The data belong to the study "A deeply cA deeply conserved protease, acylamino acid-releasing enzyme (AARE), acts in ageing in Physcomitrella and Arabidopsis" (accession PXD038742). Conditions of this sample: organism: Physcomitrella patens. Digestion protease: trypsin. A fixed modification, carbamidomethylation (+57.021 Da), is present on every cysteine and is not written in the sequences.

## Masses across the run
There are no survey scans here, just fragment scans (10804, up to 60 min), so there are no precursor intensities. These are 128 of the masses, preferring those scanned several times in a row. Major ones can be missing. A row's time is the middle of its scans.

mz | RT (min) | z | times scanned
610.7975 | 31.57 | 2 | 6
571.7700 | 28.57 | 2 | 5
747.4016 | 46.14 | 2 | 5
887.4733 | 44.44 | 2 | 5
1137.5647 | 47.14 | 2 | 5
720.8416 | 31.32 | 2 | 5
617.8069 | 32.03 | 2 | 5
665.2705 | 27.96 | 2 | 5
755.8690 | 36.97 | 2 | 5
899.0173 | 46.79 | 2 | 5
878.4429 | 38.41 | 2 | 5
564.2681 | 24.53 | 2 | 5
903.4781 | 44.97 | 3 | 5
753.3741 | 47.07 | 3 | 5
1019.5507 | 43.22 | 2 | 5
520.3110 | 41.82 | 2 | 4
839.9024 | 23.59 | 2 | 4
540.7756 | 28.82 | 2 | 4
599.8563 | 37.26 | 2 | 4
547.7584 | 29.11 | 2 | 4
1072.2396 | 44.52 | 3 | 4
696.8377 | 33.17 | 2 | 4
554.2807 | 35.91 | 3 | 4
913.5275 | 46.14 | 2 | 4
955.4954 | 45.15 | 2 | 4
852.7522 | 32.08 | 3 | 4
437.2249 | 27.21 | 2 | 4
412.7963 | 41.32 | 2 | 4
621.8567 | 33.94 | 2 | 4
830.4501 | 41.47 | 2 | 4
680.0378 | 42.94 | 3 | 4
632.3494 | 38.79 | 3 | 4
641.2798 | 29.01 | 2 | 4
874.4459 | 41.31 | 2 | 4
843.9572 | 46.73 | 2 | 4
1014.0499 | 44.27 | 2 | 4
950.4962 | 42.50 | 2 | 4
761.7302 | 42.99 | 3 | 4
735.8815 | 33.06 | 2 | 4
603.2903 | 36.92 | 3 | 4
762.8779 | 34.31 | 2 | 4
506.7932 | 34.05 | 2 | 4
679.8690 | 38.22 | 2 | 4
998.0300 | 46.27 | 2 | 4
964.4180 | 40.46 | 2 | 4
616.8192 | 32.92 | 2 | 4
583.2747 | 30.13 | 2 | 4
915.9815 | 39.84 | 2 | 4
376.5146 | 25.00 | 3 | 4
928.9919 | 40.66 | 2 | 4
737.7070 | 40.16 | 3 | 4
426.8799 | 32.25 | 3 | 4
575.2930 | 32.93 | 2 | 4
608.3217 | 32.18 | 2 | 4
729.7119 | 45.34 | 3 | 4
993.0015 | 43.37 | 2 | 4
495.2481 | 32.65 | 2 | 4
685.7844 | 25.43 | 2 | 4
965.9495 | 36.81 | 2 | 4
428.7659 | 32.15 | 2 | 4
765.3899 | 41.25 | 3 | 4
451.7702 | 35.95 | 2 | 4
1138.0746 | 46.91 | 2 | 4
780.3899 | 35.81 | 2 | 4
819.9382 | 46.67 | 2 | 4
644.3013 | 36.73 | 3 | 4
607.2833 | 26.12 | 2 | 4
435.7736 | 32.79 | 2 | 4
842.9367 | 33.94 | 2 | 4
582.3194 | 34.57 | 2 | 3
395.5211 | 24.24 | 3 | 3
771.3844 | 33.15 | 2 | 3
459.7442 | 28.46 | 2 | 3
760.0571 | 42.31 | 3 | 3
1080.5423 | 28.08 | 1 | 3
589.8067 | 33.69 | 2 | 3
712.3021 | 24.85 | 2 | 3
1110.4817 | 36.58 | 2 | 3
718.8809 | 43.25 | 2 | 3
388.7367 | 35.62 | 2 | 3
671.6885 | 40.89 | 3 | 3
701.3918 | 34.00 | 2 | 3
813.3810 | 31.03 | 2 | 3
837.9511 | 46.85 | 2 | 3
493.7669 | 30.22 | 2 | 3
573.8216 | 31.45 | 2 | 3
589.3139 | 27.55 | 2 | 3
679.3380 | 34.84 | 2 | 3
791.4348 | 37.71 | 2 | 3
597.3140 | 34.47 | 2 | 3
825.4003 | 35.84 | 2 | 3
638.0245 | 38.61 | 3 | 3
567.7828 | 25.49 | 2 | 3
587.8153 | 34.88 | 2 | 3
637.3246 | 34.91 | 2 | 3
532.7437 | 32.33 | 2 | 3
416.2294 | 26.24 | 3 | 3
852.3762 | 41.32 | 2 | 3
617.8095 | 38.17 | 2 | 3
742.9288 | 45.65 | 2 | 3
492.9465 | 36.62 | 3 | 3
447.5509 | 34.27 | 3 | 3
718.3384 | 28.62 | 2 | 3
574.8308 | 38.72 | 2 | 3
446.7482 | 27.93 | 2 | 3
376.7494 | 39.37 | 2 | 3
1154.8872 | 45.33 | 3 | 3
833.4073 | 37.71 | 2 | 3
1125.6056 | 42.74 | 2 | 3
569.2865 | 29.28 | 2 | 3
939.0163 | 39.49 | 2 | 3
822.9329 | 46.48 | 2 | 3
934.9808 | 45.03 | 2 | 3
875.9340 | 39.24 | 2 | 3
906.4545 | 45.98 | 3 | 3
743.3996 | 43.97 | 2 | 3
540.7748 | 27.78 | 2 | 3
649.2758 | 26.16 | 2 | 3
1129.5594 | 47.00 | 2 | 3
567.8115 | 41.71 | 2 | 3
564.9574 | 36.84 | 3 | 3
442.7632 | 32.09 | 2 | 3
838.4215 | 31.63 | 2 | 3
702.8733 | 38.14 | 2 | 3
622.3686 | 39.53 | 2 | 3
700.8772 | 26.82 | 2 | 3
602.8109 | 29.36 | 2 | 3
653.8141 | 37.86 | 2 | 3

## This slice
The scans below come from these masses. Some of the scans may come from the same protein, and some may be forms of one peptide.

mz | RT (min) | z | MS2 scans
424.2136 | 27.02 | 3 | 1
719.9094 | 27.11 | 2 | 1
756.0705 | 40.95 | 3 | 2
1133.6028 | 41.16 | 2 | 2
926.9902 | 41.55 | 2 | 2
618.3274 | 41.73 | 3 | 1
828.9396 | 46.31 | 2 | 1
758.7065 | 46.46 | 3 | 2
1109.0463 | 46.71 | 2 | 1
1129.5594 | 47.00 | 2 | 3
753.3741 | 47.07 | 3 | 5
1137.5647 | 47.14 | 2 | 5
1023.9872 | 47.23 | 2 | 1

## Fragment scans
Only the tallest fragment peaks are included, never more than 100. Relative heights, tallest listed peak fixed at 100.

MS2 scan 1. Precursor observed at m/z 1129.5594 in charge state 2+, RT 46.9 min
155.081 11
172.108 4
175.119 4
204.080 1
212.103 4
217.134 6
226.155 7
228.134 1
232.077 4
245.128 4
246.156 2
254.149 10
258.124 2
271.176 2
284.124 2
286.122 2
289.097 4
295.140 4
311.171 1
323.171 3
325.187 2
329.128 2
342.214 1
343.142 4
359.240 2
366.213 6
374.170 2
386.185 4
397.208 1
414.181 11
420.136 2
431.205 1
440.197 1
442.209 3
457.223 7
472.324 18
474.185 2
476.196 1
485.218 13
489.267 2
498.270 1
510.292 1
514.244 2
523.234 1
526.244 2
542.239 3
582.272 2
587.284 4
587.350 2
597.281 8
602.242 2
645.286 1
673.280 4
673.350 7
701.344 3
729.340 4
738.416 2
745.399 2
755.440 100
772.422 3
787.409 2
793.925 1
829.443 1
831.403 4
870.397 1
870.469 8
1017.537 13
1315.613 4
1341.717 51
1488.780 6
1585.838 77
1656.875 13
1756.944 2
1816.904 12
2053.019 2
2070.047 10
Fragment matches:
mz,ion
175.119,y1
246.156,y2
359.240,y3
472.324,y4
587.350,y5
755.440,y7
870.469,y8
1017.537,y9
1341.717,y12
1488.780,y13
1585.838,y14
1656.875,y15
1816.904,y16
2070.047,y19
286.122,b3
343.142,b4
442.209,b5
602.242,b6
673.280,b7
342.214,y3-NH3
738.416,y7-NH3
2053.019,y19-NH3
258.124,a3
645.286,a7
155.081,PG internal
204.080,CA-CO internal
212.103,PN internal
217.134,PF-CO internal
228.134,NI internal
232.077,CA internal
245.128,PF internal
254.149,PGV internal
284.124,DPA internal
325.187,PNI internal
329.128,CAP internal
397.208,PADL internal
414.181,PGVC internal
476.196,CAPF internal
485.218,PGVCA internal
510.292,PADLL internal
582.272,PGVCAP internal
587.284,PNIFD internal
Rank 1: GMPGVCAPFPNIFDPADLLAR
Confidence in the match: almost certain, 99%

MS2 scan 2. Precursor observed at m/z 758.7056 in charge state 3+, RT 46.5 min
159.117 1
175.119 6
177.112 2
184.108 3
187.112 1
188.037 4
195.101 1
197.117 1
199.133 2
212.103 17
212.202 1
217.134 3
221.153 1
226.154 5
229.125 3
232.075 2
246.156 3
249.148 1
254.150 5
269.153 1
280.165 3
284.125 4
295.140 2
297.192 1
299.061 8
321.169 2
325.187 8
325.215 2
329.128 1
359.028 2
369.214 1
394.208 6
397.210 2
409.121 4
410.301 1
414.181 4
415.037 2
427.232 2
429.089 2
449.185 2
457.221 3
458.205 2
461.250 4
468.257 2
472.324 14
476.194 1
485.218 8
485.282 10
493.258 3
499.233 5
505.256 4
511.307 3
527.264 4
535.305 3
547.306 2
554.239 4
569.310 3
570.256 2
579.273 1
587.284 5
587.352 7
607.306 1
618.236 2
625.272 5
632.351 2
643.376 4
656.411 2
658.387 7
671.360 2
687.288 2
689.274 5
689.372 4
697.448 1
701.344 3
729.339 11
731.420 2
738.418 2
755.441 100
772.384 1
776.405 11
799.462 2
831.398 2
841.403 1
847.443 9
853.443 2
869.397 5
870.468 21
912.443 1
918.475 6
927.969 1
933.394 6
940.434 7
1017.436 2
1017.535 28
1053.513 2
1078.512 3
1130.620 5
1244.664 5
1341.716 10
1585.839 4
Against scan 1, this peptide measures about 15.99 Da heavier. Recurring here: scan 1's y2, y4, y5, y7, y8, y9, y12 and y14. Moved by the same mass: scan 1's b5 to 458.205, b6 to 618.236, b7 to 689.274.
Fragment matches:
mz,ion
175.119,y1
246.156,y2
472.324,y4
587.352,y5
658.387,y6
755.441,y7
870.468,y8
1017.535,y9
1130.620,y10
1244.664,y11
1341.716,y12
671.360,y12++
1585.839,y14
458.205,b5
618.236,b6
689.274,b7
933.394,b9
738.418,y7-NH3
853.443,y8-NH3
295.140,b4-CH4SO
394.208,b5-CH4SO
554.239,b6-CH4SO
625.272,b7-CH4SO
869.397,b9-CH4SO
184.108,PN-CO internal
212.103,PN internal
232.075,CA internal
254.150,PGV internal
284.125,DPA internal
325.187,PNI internal
329.128,CAP internal
397.210,PADL internal
414.181,PGVC internal
476.194,CAPF internal
485.218,PGVCA internal
569.310,PFPNI internal
587.284,PNIFD internal
Rank 1: GM[Oxidation]PGVCAPFPNIFDPADLLAR
Confidence in the match: almost certain, 98%

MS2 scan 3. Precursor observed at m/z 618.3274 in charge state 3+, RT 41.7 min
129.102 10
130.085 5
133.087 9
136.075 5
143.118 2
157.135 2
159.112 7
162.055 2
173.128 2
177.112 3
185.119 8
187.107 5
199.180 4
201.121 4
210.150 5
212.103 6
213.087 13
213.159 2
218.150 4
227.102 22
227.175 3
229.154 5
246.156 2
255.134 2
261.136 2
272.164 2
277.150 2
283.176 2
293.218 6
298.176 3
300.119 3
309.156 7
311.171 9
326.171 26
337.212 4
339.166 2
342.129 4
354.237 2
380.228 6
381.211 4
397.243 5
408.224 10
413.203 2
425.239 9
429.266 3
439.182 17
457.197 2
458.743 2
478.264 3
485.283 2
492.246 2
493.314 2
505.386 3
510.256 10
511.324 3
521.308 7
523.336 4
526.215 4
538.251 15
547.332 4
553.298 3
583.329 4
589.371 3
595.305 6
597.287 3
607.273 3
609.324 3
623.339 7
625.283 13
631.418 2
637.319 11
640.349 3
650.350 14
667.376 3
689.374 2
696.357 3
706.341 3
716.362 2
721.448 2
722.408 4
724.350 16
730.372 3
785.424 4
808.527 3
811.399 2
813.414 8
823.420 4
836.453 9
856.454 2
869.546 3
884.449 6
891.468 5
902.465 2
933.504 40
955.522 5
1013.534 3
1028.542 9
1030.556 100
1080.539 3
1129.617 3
Fragment matches:
mz,ion
218.150,y2
381.211,y3
510.256,y4
623.339,y5
722.408,y6
836.453,y7
933.504,y8
1030.556,y9
1129.617,y10
187.107,b2
625.283,b6
724.350,b7
823.420,b8
129.102,y1-H2O
130.085,y1-NH3
201.121,y2-NH3
492.246,y4-H2O
458.743,y8-NH3++
1013.534,y9-NH3
607.273,b6-H2O
706.341,b7-H2O
902.465,b9-H2O
159.112,a2
597.287,a6
696.357,a7
300.119,SPD internal
309.156,PPN internal
311.171,PNV internal
326.171,PEV internal
342.129,DPE internal
408.224,VPPN internal
425.239,PEVV internal
439.182,PDPE internal
521.308,PPNVL internal
538.251,PDPEV internal
553.298,PNVLE internal
637.319,PDPEVV internal
650.350,PPNVLE internal
716.362,PNVLEY internal
136.075,imm. Y
Rank 1: VSPDPEVVPPNVLEYAK
Confidence in the match: almost certain, 99%

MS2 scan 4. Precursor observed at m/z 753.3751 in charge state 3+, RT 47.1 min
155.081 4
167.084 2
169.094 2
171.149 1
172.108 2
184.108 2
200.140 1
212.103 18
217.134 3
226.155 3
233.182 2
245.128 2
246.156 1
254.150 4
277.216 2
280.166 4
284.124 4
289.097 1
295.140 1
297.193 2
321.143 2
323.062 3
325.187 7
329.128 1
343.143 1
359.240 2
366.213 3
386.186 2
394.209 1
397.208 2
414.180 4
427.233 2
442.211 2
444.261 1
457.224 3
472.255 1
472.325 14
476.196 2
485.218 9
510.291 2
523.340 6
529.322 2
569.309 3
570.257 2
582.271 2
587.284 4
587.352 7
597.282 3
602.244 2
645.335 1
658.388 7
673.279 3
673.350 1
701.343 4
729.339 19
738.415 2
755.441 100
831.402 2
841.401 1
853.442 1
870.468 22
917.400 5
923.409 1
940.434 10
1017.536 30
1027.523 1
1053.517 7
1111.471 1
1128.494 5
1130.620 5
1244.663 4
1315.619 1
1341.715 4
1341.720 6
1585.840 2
Same neutral mass as scan 1, in a different charge state and at about the same time. The peaks in common include scan 1's y3, y4, y5, y7, y8, y9, y12 and y14.
Fragment matches:
mz,ion
246.156,y2
359.240,y3
472.325,y4
587.352,y5
658.388,y6
755.441,y7
870.468,y8
1017.536,y9
1130.620,y10
1244.663,y11
1341.715,y12
1585.840,y14
343.143,b4
442.211,b5
602.244,b6
673.279,b7
917.400,b9
1128.494,b11
738.415,y7-NH3
853.442,y8-NH3
1111.471,b11-NH3
155.081,PG internal
184.108,PN-CO internal
212.103,PN internal
217.134,PF-CO internal
245.128,PF internal
254.150,PGV internal
284.124,DPA internal
325.187,PNI internal
329.128,CAP internal
397.208,PADL internal
414.180,PGVC internal
472.255,FPNI internal
476.196,CAPF internal
485.218,PGVCA internal
510.291,PADLL internal
569.309,PFPNI internal
582.271,PGVCAP internal
587.284,PNIFD internal
Rank 1: GMPGVCAPFPNIFDPADLLAR
Confidence in the match: almost certain, 99%

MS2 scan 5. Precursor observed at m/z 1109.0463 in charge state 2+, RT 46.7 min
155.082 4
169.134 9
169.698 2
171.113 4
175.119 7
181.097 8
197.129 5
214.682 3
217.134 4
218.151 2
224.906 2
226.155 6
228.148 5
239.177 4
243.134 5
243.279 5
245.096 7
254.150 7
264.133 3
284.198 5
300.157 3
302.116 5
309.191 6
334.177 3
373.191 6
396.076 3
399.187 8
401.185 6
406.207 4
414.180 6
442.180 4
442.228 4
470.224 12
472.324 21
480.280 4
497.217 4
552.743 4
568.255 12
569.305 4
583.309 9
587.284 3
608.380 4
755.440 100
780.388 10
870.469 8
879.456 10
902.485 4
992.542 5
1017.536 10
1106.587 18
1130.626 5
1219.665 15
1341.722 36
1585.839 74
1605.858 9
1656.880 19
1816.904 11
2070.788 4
Relative to scan 2, the neutral mass is about 57.02 Da lighter. Recurring here: that scan's y1, y4, y7, y8, y9, y10, y12 and y14. Moved by the same mass: scan 2's b5 to 401.185 (b4 here).
Fragment matches:
mz,ion
175.119,y1
472.324,y4
755.440,y7
870.469,y8
1017.536,y9
1130.626,y10
1341.722,y12
1585.839,y14
1656.880,y15
1816.904,y16
245.096,b2
302.116,b3
401.185,b4
228.148,y2-H2O
181.097,b2-CH4SO
497.217,b5-CH4SO
568.255,b6-CH4SO
373.191,a4
155.082,PG internal
254.150,PGV internal
300.157,ADL internal
414.180,PGVC internal
569.305,PFPNI internal
587.284,PNIFD internal
Rank 1: M[Oxidation]PGVCAPFPNIFDPADLLAR
Confidence in the match: more likely than not, 80%
Alternatives: MP[Oxidation]GVCAPFPNIFDPADLLAR, less likely, 15%
The site of the modification is ambiguous.

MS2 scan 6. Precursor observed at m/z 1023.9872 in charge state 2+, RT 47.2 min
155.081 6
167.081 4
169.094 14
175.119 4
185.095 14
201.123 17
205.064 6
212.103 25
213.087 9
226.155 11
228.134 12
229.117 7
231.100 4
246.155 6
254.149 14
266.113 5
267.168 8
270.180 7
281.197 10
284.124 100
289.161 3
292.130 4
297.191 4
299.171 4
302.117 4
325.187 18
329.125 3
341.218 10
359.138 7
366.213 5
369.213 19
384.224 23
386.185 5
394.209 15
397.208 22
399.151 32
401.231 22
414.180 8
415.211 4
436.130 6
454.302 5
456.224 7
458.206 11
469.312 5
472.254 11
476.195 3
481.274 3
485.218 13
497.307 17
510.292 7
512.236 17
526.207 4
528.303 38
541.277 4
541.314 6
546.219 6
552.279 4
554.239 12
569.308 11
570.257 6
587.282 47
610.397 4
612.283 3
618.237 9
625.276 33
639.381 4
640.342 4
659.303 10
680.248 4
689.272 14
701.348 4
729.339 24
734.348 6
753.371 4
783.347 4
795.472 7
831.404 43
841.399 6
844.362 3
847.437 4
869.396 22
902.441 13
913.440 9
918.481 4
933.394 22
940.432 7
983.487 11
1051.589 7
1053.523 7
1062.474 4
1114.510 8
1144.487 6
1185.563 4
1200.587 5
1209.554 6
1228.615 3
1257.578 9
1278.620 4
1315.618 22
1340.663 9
Compared with scan 2, the neutral mass is about 227.14 Da lighter. Recurring here: scan 2's b5, b6, b7 and b9. Shifted by that mass: scan 2's y7 to 528.303 (y5 here).
Fragment matches:
mz,ion
528.303,y5
205.064,b2
302.117,b3
359.138,b4
458.206,b5
618.237,b6
689.272,b7
933.394,b9
1144.487,b11
1257.578,b12
510.292,y5-H2O
394.209,b5-CH4SO
554.239,b6-CH4SO
625.276,b7-CH4SO
869.396,b9-CH4SO
Rank 1: GM[Oxidation]PGVCAPFPNIFDPADLL
Confidence in the match: highly likely, 85%

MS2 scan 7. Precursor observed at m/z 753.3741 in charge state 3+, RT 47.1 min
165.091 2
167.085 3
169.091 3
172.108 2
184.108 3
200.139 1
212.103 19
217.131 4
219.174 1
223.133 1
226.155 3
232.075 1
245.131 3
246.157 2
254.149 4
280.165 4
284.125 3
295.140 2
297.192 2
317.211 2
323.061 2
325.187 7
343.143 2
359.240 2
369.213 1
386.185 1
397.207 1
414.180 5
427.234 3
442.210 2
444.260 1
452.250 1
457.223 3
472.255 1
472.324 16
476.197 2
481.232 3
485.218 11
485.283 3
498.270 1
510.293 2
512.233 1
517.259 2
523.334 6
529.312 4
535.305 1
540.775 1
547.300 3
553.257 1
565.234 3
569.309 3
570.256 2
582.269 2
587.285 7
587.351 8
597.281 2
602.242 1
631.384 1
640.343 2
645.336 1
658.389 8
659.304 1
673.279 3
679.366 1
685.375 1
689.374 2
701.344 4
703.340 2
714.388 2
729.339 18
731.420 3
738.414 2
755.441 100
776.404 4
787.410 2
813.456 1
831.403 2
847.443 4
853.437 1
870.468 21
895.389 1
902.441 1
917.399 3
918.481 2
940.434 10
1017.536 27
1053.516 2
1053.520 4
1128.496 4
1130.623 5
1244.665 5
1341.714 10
The same precursor as scan 4 and at about the same time. Recurring here: that scan's y5, y6, y7, y8, y9, y10, y11 and y12.
Fragment matches:
mz,ion
246.157,y2
359.240,y3
472.324,y4
587.351,y5
658.389,y6
755.441,y7
870.468,y8
1017.536,y9
1130.623,y10
1244.665,y11
1341.714,y12
343.143,b4
442.210,b5
602.242,b6
673.279,b7
917.399,b9
1128.496,b11
738.414,y7-NH3
853.437,y8-NH3
184.108,PN-CO internal
212.103,PN internal
217.131,PF-CO internal
232.075,CA internal
245.131,PF internal
254.149,PGV internal
284.125,DPA internal
325.187,PNI internal
397.207,PADL internal
414.180,PGVC internal
472.255,FPNI internal
476.197,CAPF internal
485.218,PGVCA internal
510.293,PADLL internal
569.309,PFPNI internal
582.269,PGVCAP internal
587.285,PNIFD internal
Rank 1: GMPGVCAPFPNIFDPADLLAR
Confidence in the match: almost certain, 99%

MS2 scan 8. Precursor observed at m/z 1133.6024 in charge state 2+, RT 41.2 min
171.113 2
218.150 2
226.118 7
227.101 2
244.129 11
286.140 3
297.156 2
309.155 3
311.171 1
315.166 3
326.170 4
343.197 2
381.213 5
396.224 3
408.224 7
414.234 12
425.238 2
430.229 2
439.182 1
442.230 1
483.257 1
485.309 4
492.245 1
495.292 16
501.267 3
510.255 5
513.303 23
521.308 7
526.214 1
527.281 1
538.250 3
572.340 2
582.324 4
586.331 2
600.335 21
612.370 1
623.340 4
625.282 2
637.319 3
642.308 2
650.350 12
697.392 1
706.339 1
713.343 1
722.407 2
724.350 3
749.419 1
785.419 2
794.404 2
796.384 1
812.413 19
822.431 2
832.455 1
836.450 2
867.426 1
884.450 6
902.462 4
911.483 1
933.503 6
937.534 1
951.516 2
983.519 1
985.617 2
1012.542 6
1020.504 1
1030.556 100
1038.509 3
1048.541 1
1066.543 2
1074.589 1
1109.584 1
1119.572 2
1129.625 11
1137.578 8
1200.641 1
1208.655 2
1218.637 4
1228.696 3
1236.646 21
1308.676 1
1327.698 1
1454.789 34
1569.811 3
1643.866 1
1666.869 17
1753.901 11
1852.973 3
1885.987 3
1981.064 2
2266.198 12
Relative to scan 3, this peptide measures about 413.23 Da heavier. Recurring here: scan 3's y3, y4, y5, y6, y7, y8, y9 and y10. Shifted by that mass: scan 3's b2 to 600.335 (b6 here), b6 to 1038.509 (b10 here), b7 to 1137.578 (b11 here), b8 to 1236.646 (b12 here).
Fragment matches:
mz,ion
218.150,y2
381.213,y3
510.255,y4
623.340,y5
722.407,y6
836.450,y7
933.503,y8
1030.556,y9
1129.625,y10
1228.696,y11
1454.789,y13
1569.811,y14
785.419,y14++
1666.869,y15
1753.901,y16
1852.973,y17
1981.064,y18
1048.541,y19++
171.113,b2
286.140,b3
414.234,b4
513.303,b5
600.335,b6
697.392,b7
812.413,b8
1038.509,b10
1137.578,b11
1236.646,b12
1643.866,b16
822.431,b16++
1885.987,b18
492.245,y4-H2O
1012.542,y9-H2O
396.224,b4-H2O
495.292,b5-H2O
582.324,b6-H2O
794.404,b8-H2O
1020.504,b10-H2O
1119.572,b11-H2O
1218.637,b12-H2O
485.309,a5
572.340,a6
1109.584,a11
1208.655,a12
2266.198,precursor
227.101,PE internal
244.129,DK internal
309.155,PPN internal
311.171,PNV internal
315.166,ADK internal
326.170,PEV internal
343.197,DKV internal
408.224,VPPN internal
425.238,PEVV internal
430.229,DKVS internal
439.182,PDPE internal
521.308,PPNVL internal
538.250,PDPEV internal
637.319,PDPEVV internal
650.350,PPNVLE internal
Rank 1: VADKVSPDPEVVPPNVLEYAK
Confidence in the match: almost certain, 99%

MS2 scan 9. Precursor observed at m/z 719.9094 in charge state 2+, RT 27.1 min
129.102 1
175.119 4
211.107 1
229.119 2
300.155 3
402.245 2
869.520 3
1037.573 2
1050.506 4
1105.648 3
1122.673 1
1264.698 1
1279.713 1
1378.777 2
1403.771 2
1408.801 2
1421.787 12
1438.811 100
Fragment matches:
mz,ion
175.119,y1
402.245,y3
869.520,y7
1122.673,y9
1037.573,b10
1264.698,b12
1105.648,y9-NH3
1279.713,y11-NH3
1438.811,precursor
Rank 1: AASSPRPIKELNR
Confidence in the match: highly likely, 90%

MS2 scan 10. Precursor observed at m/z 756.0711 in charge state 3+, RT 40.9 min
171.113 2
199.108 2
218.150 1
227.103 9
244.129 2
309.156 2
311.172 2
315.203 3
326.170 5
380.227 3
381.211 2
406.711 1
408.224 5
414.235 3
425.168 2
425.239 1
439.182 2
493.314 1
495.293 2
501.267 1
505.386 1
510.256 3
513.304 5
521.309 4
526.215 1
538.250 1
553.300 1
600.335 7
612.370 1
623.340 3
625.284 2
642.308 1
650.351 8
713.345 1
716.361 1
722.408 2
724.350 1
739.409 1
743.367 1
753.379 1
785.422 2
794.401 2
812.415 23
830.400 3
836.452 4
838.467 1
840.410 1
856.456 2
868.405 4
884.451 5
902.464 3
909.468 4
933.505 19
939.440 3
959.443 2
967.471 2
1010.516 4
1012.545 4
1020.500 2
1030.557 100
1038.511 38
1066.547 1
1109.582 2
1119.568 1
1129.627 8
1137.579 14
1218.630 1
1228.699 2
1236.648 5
Same neutral mass as scan 8, in a different charge state and at about the same time. Shared peaks include scan 8's y4, y5, y6, y7, y8, y9, y10 and y11.
Fragment matches:
mz,ion
218.150,y2
381.211,y3
510.256,y4
623.340,y5
722.408,y6
836.452,y7
933.505,y8
1030.557,y9
1129.627,y10
1228.699,y11
171.113,b2
414.235,b4
513.304,b5
600.335,b6
812.415,b8
406.711,b8++
909.468,b9
1038.511,b10
1137.579,b11
1236.648,b12
1012.545,y9-H2O
199.108,b4-NH3++
495.293,b5-H2O
794.401,b8-H2O
1020.500,b10-H2O
1119.568,b11-H2O
1218.630,b12-H2O
1010.516,a10
1109.582,a11
227.103,PE internal
244.129,DK internal
309.156,PPN internal
311.172,PNV internal
315.203,KVS internal
326.170,PEV internal
408.224,VPPN internal
425.239,PEVV internal
439.182,PDPE internal
521.309,PPNVL internal
538.250,PDPEV internal
553.300,PNVLE internal
650.351,PPNVLE internal
716.361,PNVLEY internal
Rank 1: VADKVSPDPEVVPPNVLEYAK
Confidence in the match: almost certain, 99%

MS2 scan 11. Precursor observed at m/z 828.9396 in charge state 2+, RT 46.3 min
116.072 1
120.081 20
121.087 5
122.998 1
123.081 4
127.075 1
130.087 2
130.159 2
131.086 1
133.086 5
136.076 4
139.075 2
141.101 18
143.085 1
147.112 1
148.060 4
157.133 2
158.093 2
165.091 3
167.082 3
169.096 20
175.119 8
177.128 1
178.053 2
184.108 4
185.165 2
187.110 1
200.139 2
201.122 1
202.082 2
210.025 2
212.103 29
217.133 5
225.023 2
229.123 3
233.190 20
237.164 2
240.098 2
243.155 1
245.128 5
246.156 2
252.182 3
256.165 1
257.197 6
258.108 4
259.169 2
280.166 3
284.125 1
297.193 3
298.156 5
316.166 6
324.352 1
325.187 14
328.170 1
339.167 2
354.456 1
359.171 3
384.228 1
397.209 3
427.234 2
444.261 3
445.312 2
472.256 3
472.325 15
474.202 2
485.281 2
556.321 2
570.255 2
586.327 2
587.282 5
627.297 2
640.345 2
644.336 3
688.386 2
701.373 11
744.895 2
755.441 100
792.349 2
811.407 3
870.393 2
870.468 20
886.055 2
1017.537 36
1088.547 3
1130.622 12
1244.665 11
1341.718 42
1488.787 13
Compared with scan 7, the neutral mass is about 601.24 Da lighter. Shared peaks include scan 7's y2, y4, y7, y8, y9, y10, y11 and y12. Moved by the same mass: that scan's b9 to 316.166 (b3 here).
Fragment matches:
mz,ion
175.119,y1
246.156,y2
472.325,y4
755.441,y7
870.468,y8
1017.537,y9
1130.622,y10
1244.665,y11
1341.718,y12
1488.787,y13
744.895,y13++
169.096,b2
316.166,b3
640.345,b6
158.093,y1-NH3
298.156,b3-H2O
141.101,a2
184.108,PN-CO internal
212.103,PN internal
217.133,PF-CO internal
245.128,PF internal
284.125,DPA internal
325.187,PNI internal
359.171,FPN internal
397.209,PADL internal
472.256,FPNI internal
587.282,PNIFD internal
120.081,imm. F
Rank 1: APFPNIFDPADLLAR
Confidence in the match: almost certain, 99%

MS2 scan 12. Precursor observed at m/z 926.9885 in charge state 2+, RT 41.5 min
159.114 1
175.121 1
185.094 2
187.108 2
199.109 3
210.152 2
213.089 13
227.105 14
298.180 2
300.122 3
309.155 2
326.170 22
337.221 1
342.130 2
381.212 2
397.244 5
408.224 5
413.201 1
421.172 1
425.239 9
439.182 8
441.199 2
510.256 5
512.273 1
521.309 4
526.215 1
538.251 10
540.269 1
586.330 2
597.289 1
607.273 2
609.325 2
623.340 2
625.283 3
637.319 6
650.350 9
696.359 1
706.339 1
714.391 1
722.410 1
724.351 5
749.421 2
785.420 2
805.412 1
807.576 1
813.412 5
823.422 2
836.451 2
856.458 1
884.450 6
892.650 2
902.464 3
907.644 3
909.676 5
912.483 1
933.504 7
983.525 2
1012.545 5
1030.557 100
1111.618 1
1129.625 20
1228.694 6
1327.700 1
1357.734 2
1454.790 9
Same neutral mass as scan 3, at another charge and at about the same time. Shared peaks include scan 3's y3, y4, y5, y6, y7, y8, y9 and y10.
Fragment matches:
mz,ion
381.212,y3
510.256,y4
623.340,y5
722.410,y6
836.451,y7
933.504,y8
1030.557,y9
1129.625,y10
1228.694,y11
1357.734,y12
1454.790,y13
187.108,b2
625.283,b6
724.351,b7
823.422,b8
1012.545,y9-H2O
1111.618,y10-H2O
607.273,b6-H2O
706.339,b7-H2O
805.412,b8-H2O
902.464,b9-H2O
159.114,a2
597.289,a6
696.359,a7
199.109,PE-CO internal
213.089,PD internal
227.105,PE internal
309.155,PPN internal
326.170,PEV internal
342.130,DPE internal
408.224,VPPN internal
425.239,PEVV internal
439.182,PDPE internal
441.199,DPEV internal
521.309,PPNVL internal
538.251,PDPEV internal
637.319,PDPEVV internal
650.350,PPNVLE internal
Rank 1: VSPDPEVVPPNVLEYAK
Confidence in the match: almost certain, 99%

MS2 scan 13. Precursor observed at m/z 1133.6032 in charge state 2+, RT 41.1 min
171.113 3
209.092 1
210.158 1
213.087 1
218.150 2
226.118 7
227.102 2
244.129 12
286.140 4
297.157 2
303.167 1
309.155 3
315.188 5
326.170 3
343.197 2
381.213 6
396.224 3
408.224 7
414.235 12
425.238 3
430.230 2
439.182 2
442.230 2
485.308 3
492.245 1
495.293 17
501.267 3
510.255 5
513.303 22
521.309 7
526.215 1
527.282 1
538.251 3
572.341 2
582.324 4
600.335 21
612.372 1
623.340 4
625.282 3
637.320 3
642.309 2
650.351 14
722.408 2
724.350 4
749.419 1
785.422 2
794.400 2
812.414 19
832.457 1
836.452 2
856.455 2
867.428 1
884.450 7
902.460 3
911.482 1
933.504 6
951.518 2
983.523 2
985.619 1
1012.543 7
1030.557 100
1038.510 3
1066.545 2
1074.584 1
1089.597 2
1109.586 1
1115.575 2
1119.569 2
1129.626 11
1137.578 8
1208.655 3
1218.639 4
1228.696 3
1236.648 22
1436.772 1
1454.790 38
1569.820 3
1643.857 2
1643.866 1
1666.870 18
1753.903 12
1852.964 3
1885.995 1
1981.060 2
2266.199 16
Same neutral mass as scan 10, at another charge and at about the same time. Shared peaks include that scan's y4, y5, y6, y7, y8, y9, y10 and y11.
Fragment matches:
mz,ion
218.150,y2
381.213,y3
510.255,y4
623.340,y5
722.408,y6
836.452,y7
933.504,y8
1030.557,y9
1129.626,y10
1228.696,y11
1454.790,y13
1569.820,y14
1666.870,y15
1753.903,y16
1852.964,y17
1981.060,y18
171.113,b2
286.140,b3
414.235,b4
513.303,b5
600.335,b6
812.414,b8
1038.510,b10
1137.578,b11
1236.648,b12
1643.866,b16
1885.995,b18
492.245,y4-H2O
1012.543,y9-H2O
1436.772,y13-H2O
396.224,b4-H2O
495.293,b5-H2O
582.324,b6-H2O
794.400,b8-H2O
1119.569,b11-H2O
1218.639,b12-H2O
485.308,a5
572.341,a6
1109.586,a11
1208.655,a12
2266.199,precursor
209.092,PE-H2O internal
213.087,PD internal
227.102,PE internal
244.129,DK internal
309.155,PPN internal
326.170,PEV internal
343.197,DKV internal
408.224,VPPN internal
425.238,PEVV internal
430.230,DKVS internal
439.182,PDPE internal
521.309,PPNVL internal
538.251,PDPEV internal
637.320,PDPEVV internal
650.351,PPNVLE internal
Rank 1: VADKVSPDPEVVPPNVLEYAK
Confidence in the match: almost certain, 99%

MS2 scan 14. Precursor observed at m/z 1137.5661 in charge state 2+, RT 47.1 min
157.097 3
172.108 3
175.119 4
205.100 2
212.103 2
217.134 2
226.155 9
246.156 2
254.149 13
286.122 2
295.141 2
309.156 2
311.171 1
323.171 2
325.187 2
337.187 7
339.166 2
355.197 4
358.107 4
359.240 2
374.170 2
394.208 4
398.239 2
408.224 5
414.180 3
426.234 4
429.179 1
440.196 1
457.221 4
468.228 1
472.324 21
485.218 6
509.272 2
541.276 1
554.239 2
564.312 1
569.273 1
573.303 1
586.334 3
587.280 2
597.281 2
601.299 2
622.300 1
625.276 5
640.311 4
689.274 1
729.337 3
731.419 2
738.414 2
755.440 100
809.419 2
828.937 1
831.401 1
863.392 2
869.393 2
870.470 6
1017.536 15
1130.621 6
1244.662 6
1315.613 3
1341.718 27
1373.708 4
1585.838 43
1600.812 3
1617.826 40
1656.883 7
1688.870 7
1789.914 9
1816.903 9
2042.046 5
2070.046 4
Same neutral mass as scan 2, in a different charge state. Shared peaks include that scan's y4, y7, y8, y9, y10, y11, y12 and y14.
Fragment matches:
mz,ion
175.119,y1
246.156,y2
359.240,y3
472.324,y4
755.440,y7
870.470,y8
1017.536,y9
1130.621,y10
1244.662,y11
1341.718,y12
1585.838,y14
1656.883,y15
828.937,y15++
1816.903,y16
2070.046,y19
689.274,b7
738.414,y7-NH3
295.141,b4-CH4SO
394.208,b5-CH4SO
440.196,b5-H2O
554.239,b6-CH4SO
625.276,b7-CH4SO
869.393,b9-CH4SO
157.097,GV internal
212.103,PN internal
254.149,PGV internal
325.187,PNI internal
414.180,PGVC internal
485.218,PGVCA internal
587.280,PNIFD internal
Rank 1: GM[Oxidation]PGVCAPFPNIFDPADLLAR
Confidence in the match: highly likely, 90%

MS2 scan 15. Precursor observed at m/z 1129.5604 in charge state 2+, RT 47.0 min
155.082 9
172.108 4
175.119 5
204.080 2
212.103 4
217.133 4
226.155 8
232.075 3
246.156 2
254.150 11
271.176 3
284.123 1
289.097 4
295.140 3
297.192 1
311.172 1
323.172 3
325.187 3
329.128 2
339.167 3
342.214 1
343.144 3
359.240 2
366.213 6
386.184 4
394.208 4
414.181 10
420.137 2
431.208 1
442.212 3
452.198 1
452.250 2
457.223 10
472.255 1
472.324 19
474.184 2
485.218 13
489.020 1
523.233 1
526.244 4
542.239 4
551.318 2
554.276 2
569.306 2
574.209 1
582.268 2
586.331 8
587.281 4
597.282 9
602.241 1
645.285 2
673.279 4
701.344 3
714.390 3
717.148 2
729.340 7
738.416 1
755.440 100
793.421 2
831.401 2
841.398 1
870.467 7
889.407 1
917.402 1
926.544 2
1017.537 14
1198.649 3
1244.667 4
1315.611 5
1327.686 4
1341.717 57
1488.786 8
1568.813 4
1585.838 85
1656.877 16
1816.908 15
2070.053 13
The same precursor as scan 1 and at about the same time. The peaks in common include scan 1's y8, y9, y12, y13, y14, y15, y16 and y19.
Fragment matches:
mz,ion
175.119,y1
246.156,y2
359.240,y3
472.324,y4
755.440,y7
870.467,y8
1017.537,y9
1244.667,y11
1341.717,y12
1488.786,y13
1585.838,y14
793.421,y14++
1656.877,y15
1816.908,y16
2070.053,y19
343.144,b4
442.212,b5
602.241,b6
673.279,b7
917.402,b9
342.214,y3-NH3
738.416,y7-NH3
1568.813,y14-NH3
645.285,a7
889.407,a9
155.082,PG internal
204.080,CA-CO internal
212.103,PN internal
232.075,CA internal
254.150,PGV internal
284.123,DPA internal
325.187,PNI internal
329.128,CAP internal
414.181,PGVC internal
472.255,FPNI internal
485.218,PGVCA internal
569.306,PFPNI internal
582.268,PGVCAP internal
587.281,PNIFD internal
Rank 1: GMPGVCAPFPNIFDPADLLAR
Confidence in the match: almost certain, 99%

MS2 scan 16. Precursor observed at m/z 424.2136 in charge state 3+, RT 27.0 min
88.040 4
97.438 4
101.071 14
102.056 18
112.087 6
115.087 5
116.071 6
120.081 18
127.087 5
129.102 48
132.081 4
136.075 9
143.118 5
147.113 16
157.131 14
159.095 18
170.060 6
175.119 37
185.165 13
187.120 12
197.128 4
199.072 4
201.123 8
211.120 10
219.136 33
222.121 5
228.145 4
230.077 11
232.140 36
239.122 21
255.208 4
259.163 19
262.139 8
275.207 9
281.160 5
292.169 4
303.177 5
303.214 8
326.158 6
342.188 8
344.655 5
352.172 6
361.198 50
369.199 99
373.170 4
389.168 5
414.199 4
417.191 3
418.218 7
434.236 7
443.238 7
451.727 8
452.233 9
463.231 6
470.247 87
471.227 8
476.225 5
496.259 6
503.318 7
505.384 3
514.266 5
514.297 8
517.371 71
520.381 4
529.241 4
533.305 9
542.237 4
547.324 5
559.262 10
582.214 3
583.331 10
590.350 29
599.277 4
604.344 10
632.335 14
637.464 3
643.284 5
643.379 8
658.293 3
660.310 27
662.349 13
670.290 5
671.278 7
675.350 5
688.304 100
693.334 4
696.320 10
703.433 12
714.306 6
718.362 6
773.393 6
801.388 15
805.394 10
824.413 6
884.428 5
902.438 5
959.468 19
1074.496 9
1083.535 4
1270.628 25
Fragment matches:
mz,ion
175.119,y1
232.140,y2
369.199,y3
470.247,y4
583.331,y5
292.169,y5++
559.262,b4
688.304,b5
344.655,b5++
801.388,b6
902.438,b7
451.727,b7++
352.172,y3-NH3
452.233,y4-H2O
326.158,b2-NH3
542.237,b4-NH3
670.290,b5-H2O
671.278,b5-NH3
884.428,b7-H2O
660.310,a5
773.393,a6
1270.628,precursor
102.056,imm. E
112.087,imm. R-NH3
Rank 1: WRESEITHGR
Confidence in the match: almost certain, 99%

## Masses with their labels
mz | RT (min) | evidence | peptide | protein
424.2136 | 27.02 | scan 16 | WRESEITHGR | Chlorophyll a-b binding protein, chloroplastic (A9TED6)
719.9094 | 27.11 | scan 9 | AASSPRPIKELNR | Chlorophyll a-b binding protein, chloroplastic (A9TED6)
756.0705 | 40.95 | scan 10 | VADKVSPDPEVVPPNVLEYAK | Chlorophyll a-b binding protein, chloroplastic (A9TED6)
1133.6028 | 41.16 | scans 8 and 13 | VADKVSPDPEVVPPNVLEYAK | Chlorophyll a-b binding protein, chloroplastic (A9TED6)
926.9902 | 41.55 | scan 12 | VSPDPEVVPPNVLEYAK | Chlorophyll a-b binding protein, chloroplastic (A9TED6)
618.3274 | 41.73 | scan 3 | VSPDPEVVPPNVLEYAK | Chlorophyll a-b binding protein, chloroplastic (A9TED6)
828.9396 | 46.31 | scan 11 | APFPNIFDPADLLAR | Chlorophyll a-b binding protein, chloroplastic (A9TED6)
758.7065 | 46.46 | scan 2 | GM[Oxidation]PGVCAPFPNIFDPADLLAR | Chlorophyll a-b binding protein, chloroplastic (A9TED6)
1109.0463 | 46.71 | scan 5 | M[Oxidation]PGVCAPFPNIFDPADLLAR (site uncertain) | Chlorophyll a-b binding protein, chloroplastic (A9TED6)
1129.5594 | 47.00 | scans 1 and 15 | GMPGVCAPFPNIFDPADLLAR | Chlorophyll a-b binding protein, chloroplastic (A9TED6)
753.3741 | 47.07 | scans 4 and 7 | GMPGVCAPFPNIFDPADLLAR | Chlorophyll a-b binding protein, chloroplastic (A9TED6)
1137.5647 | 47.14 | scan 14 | GM[Oxidation]PGVCAPFPNIFDPADLLAR | Chlorophyll a-b binding protein, chloroplastic (A9TED6)
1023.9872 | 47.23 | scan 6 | GM[Oxidation]PGVCAPFPNIFDPADLL | Chlorophyll a-b binding protein, chloroplastic (A9TED6)

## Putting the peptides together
- Scans 1, 2, 3, 4, 5, 6, 7, 8, 9, 10, 11, 12, 13, 14, 15 and 16: 8 peptides of Chlorophyll a-b binding protein, chloroplastic (LOC112286823, A9TED6, Physcomitrium patens). These scans cover residues 37-101 of its 244 residues.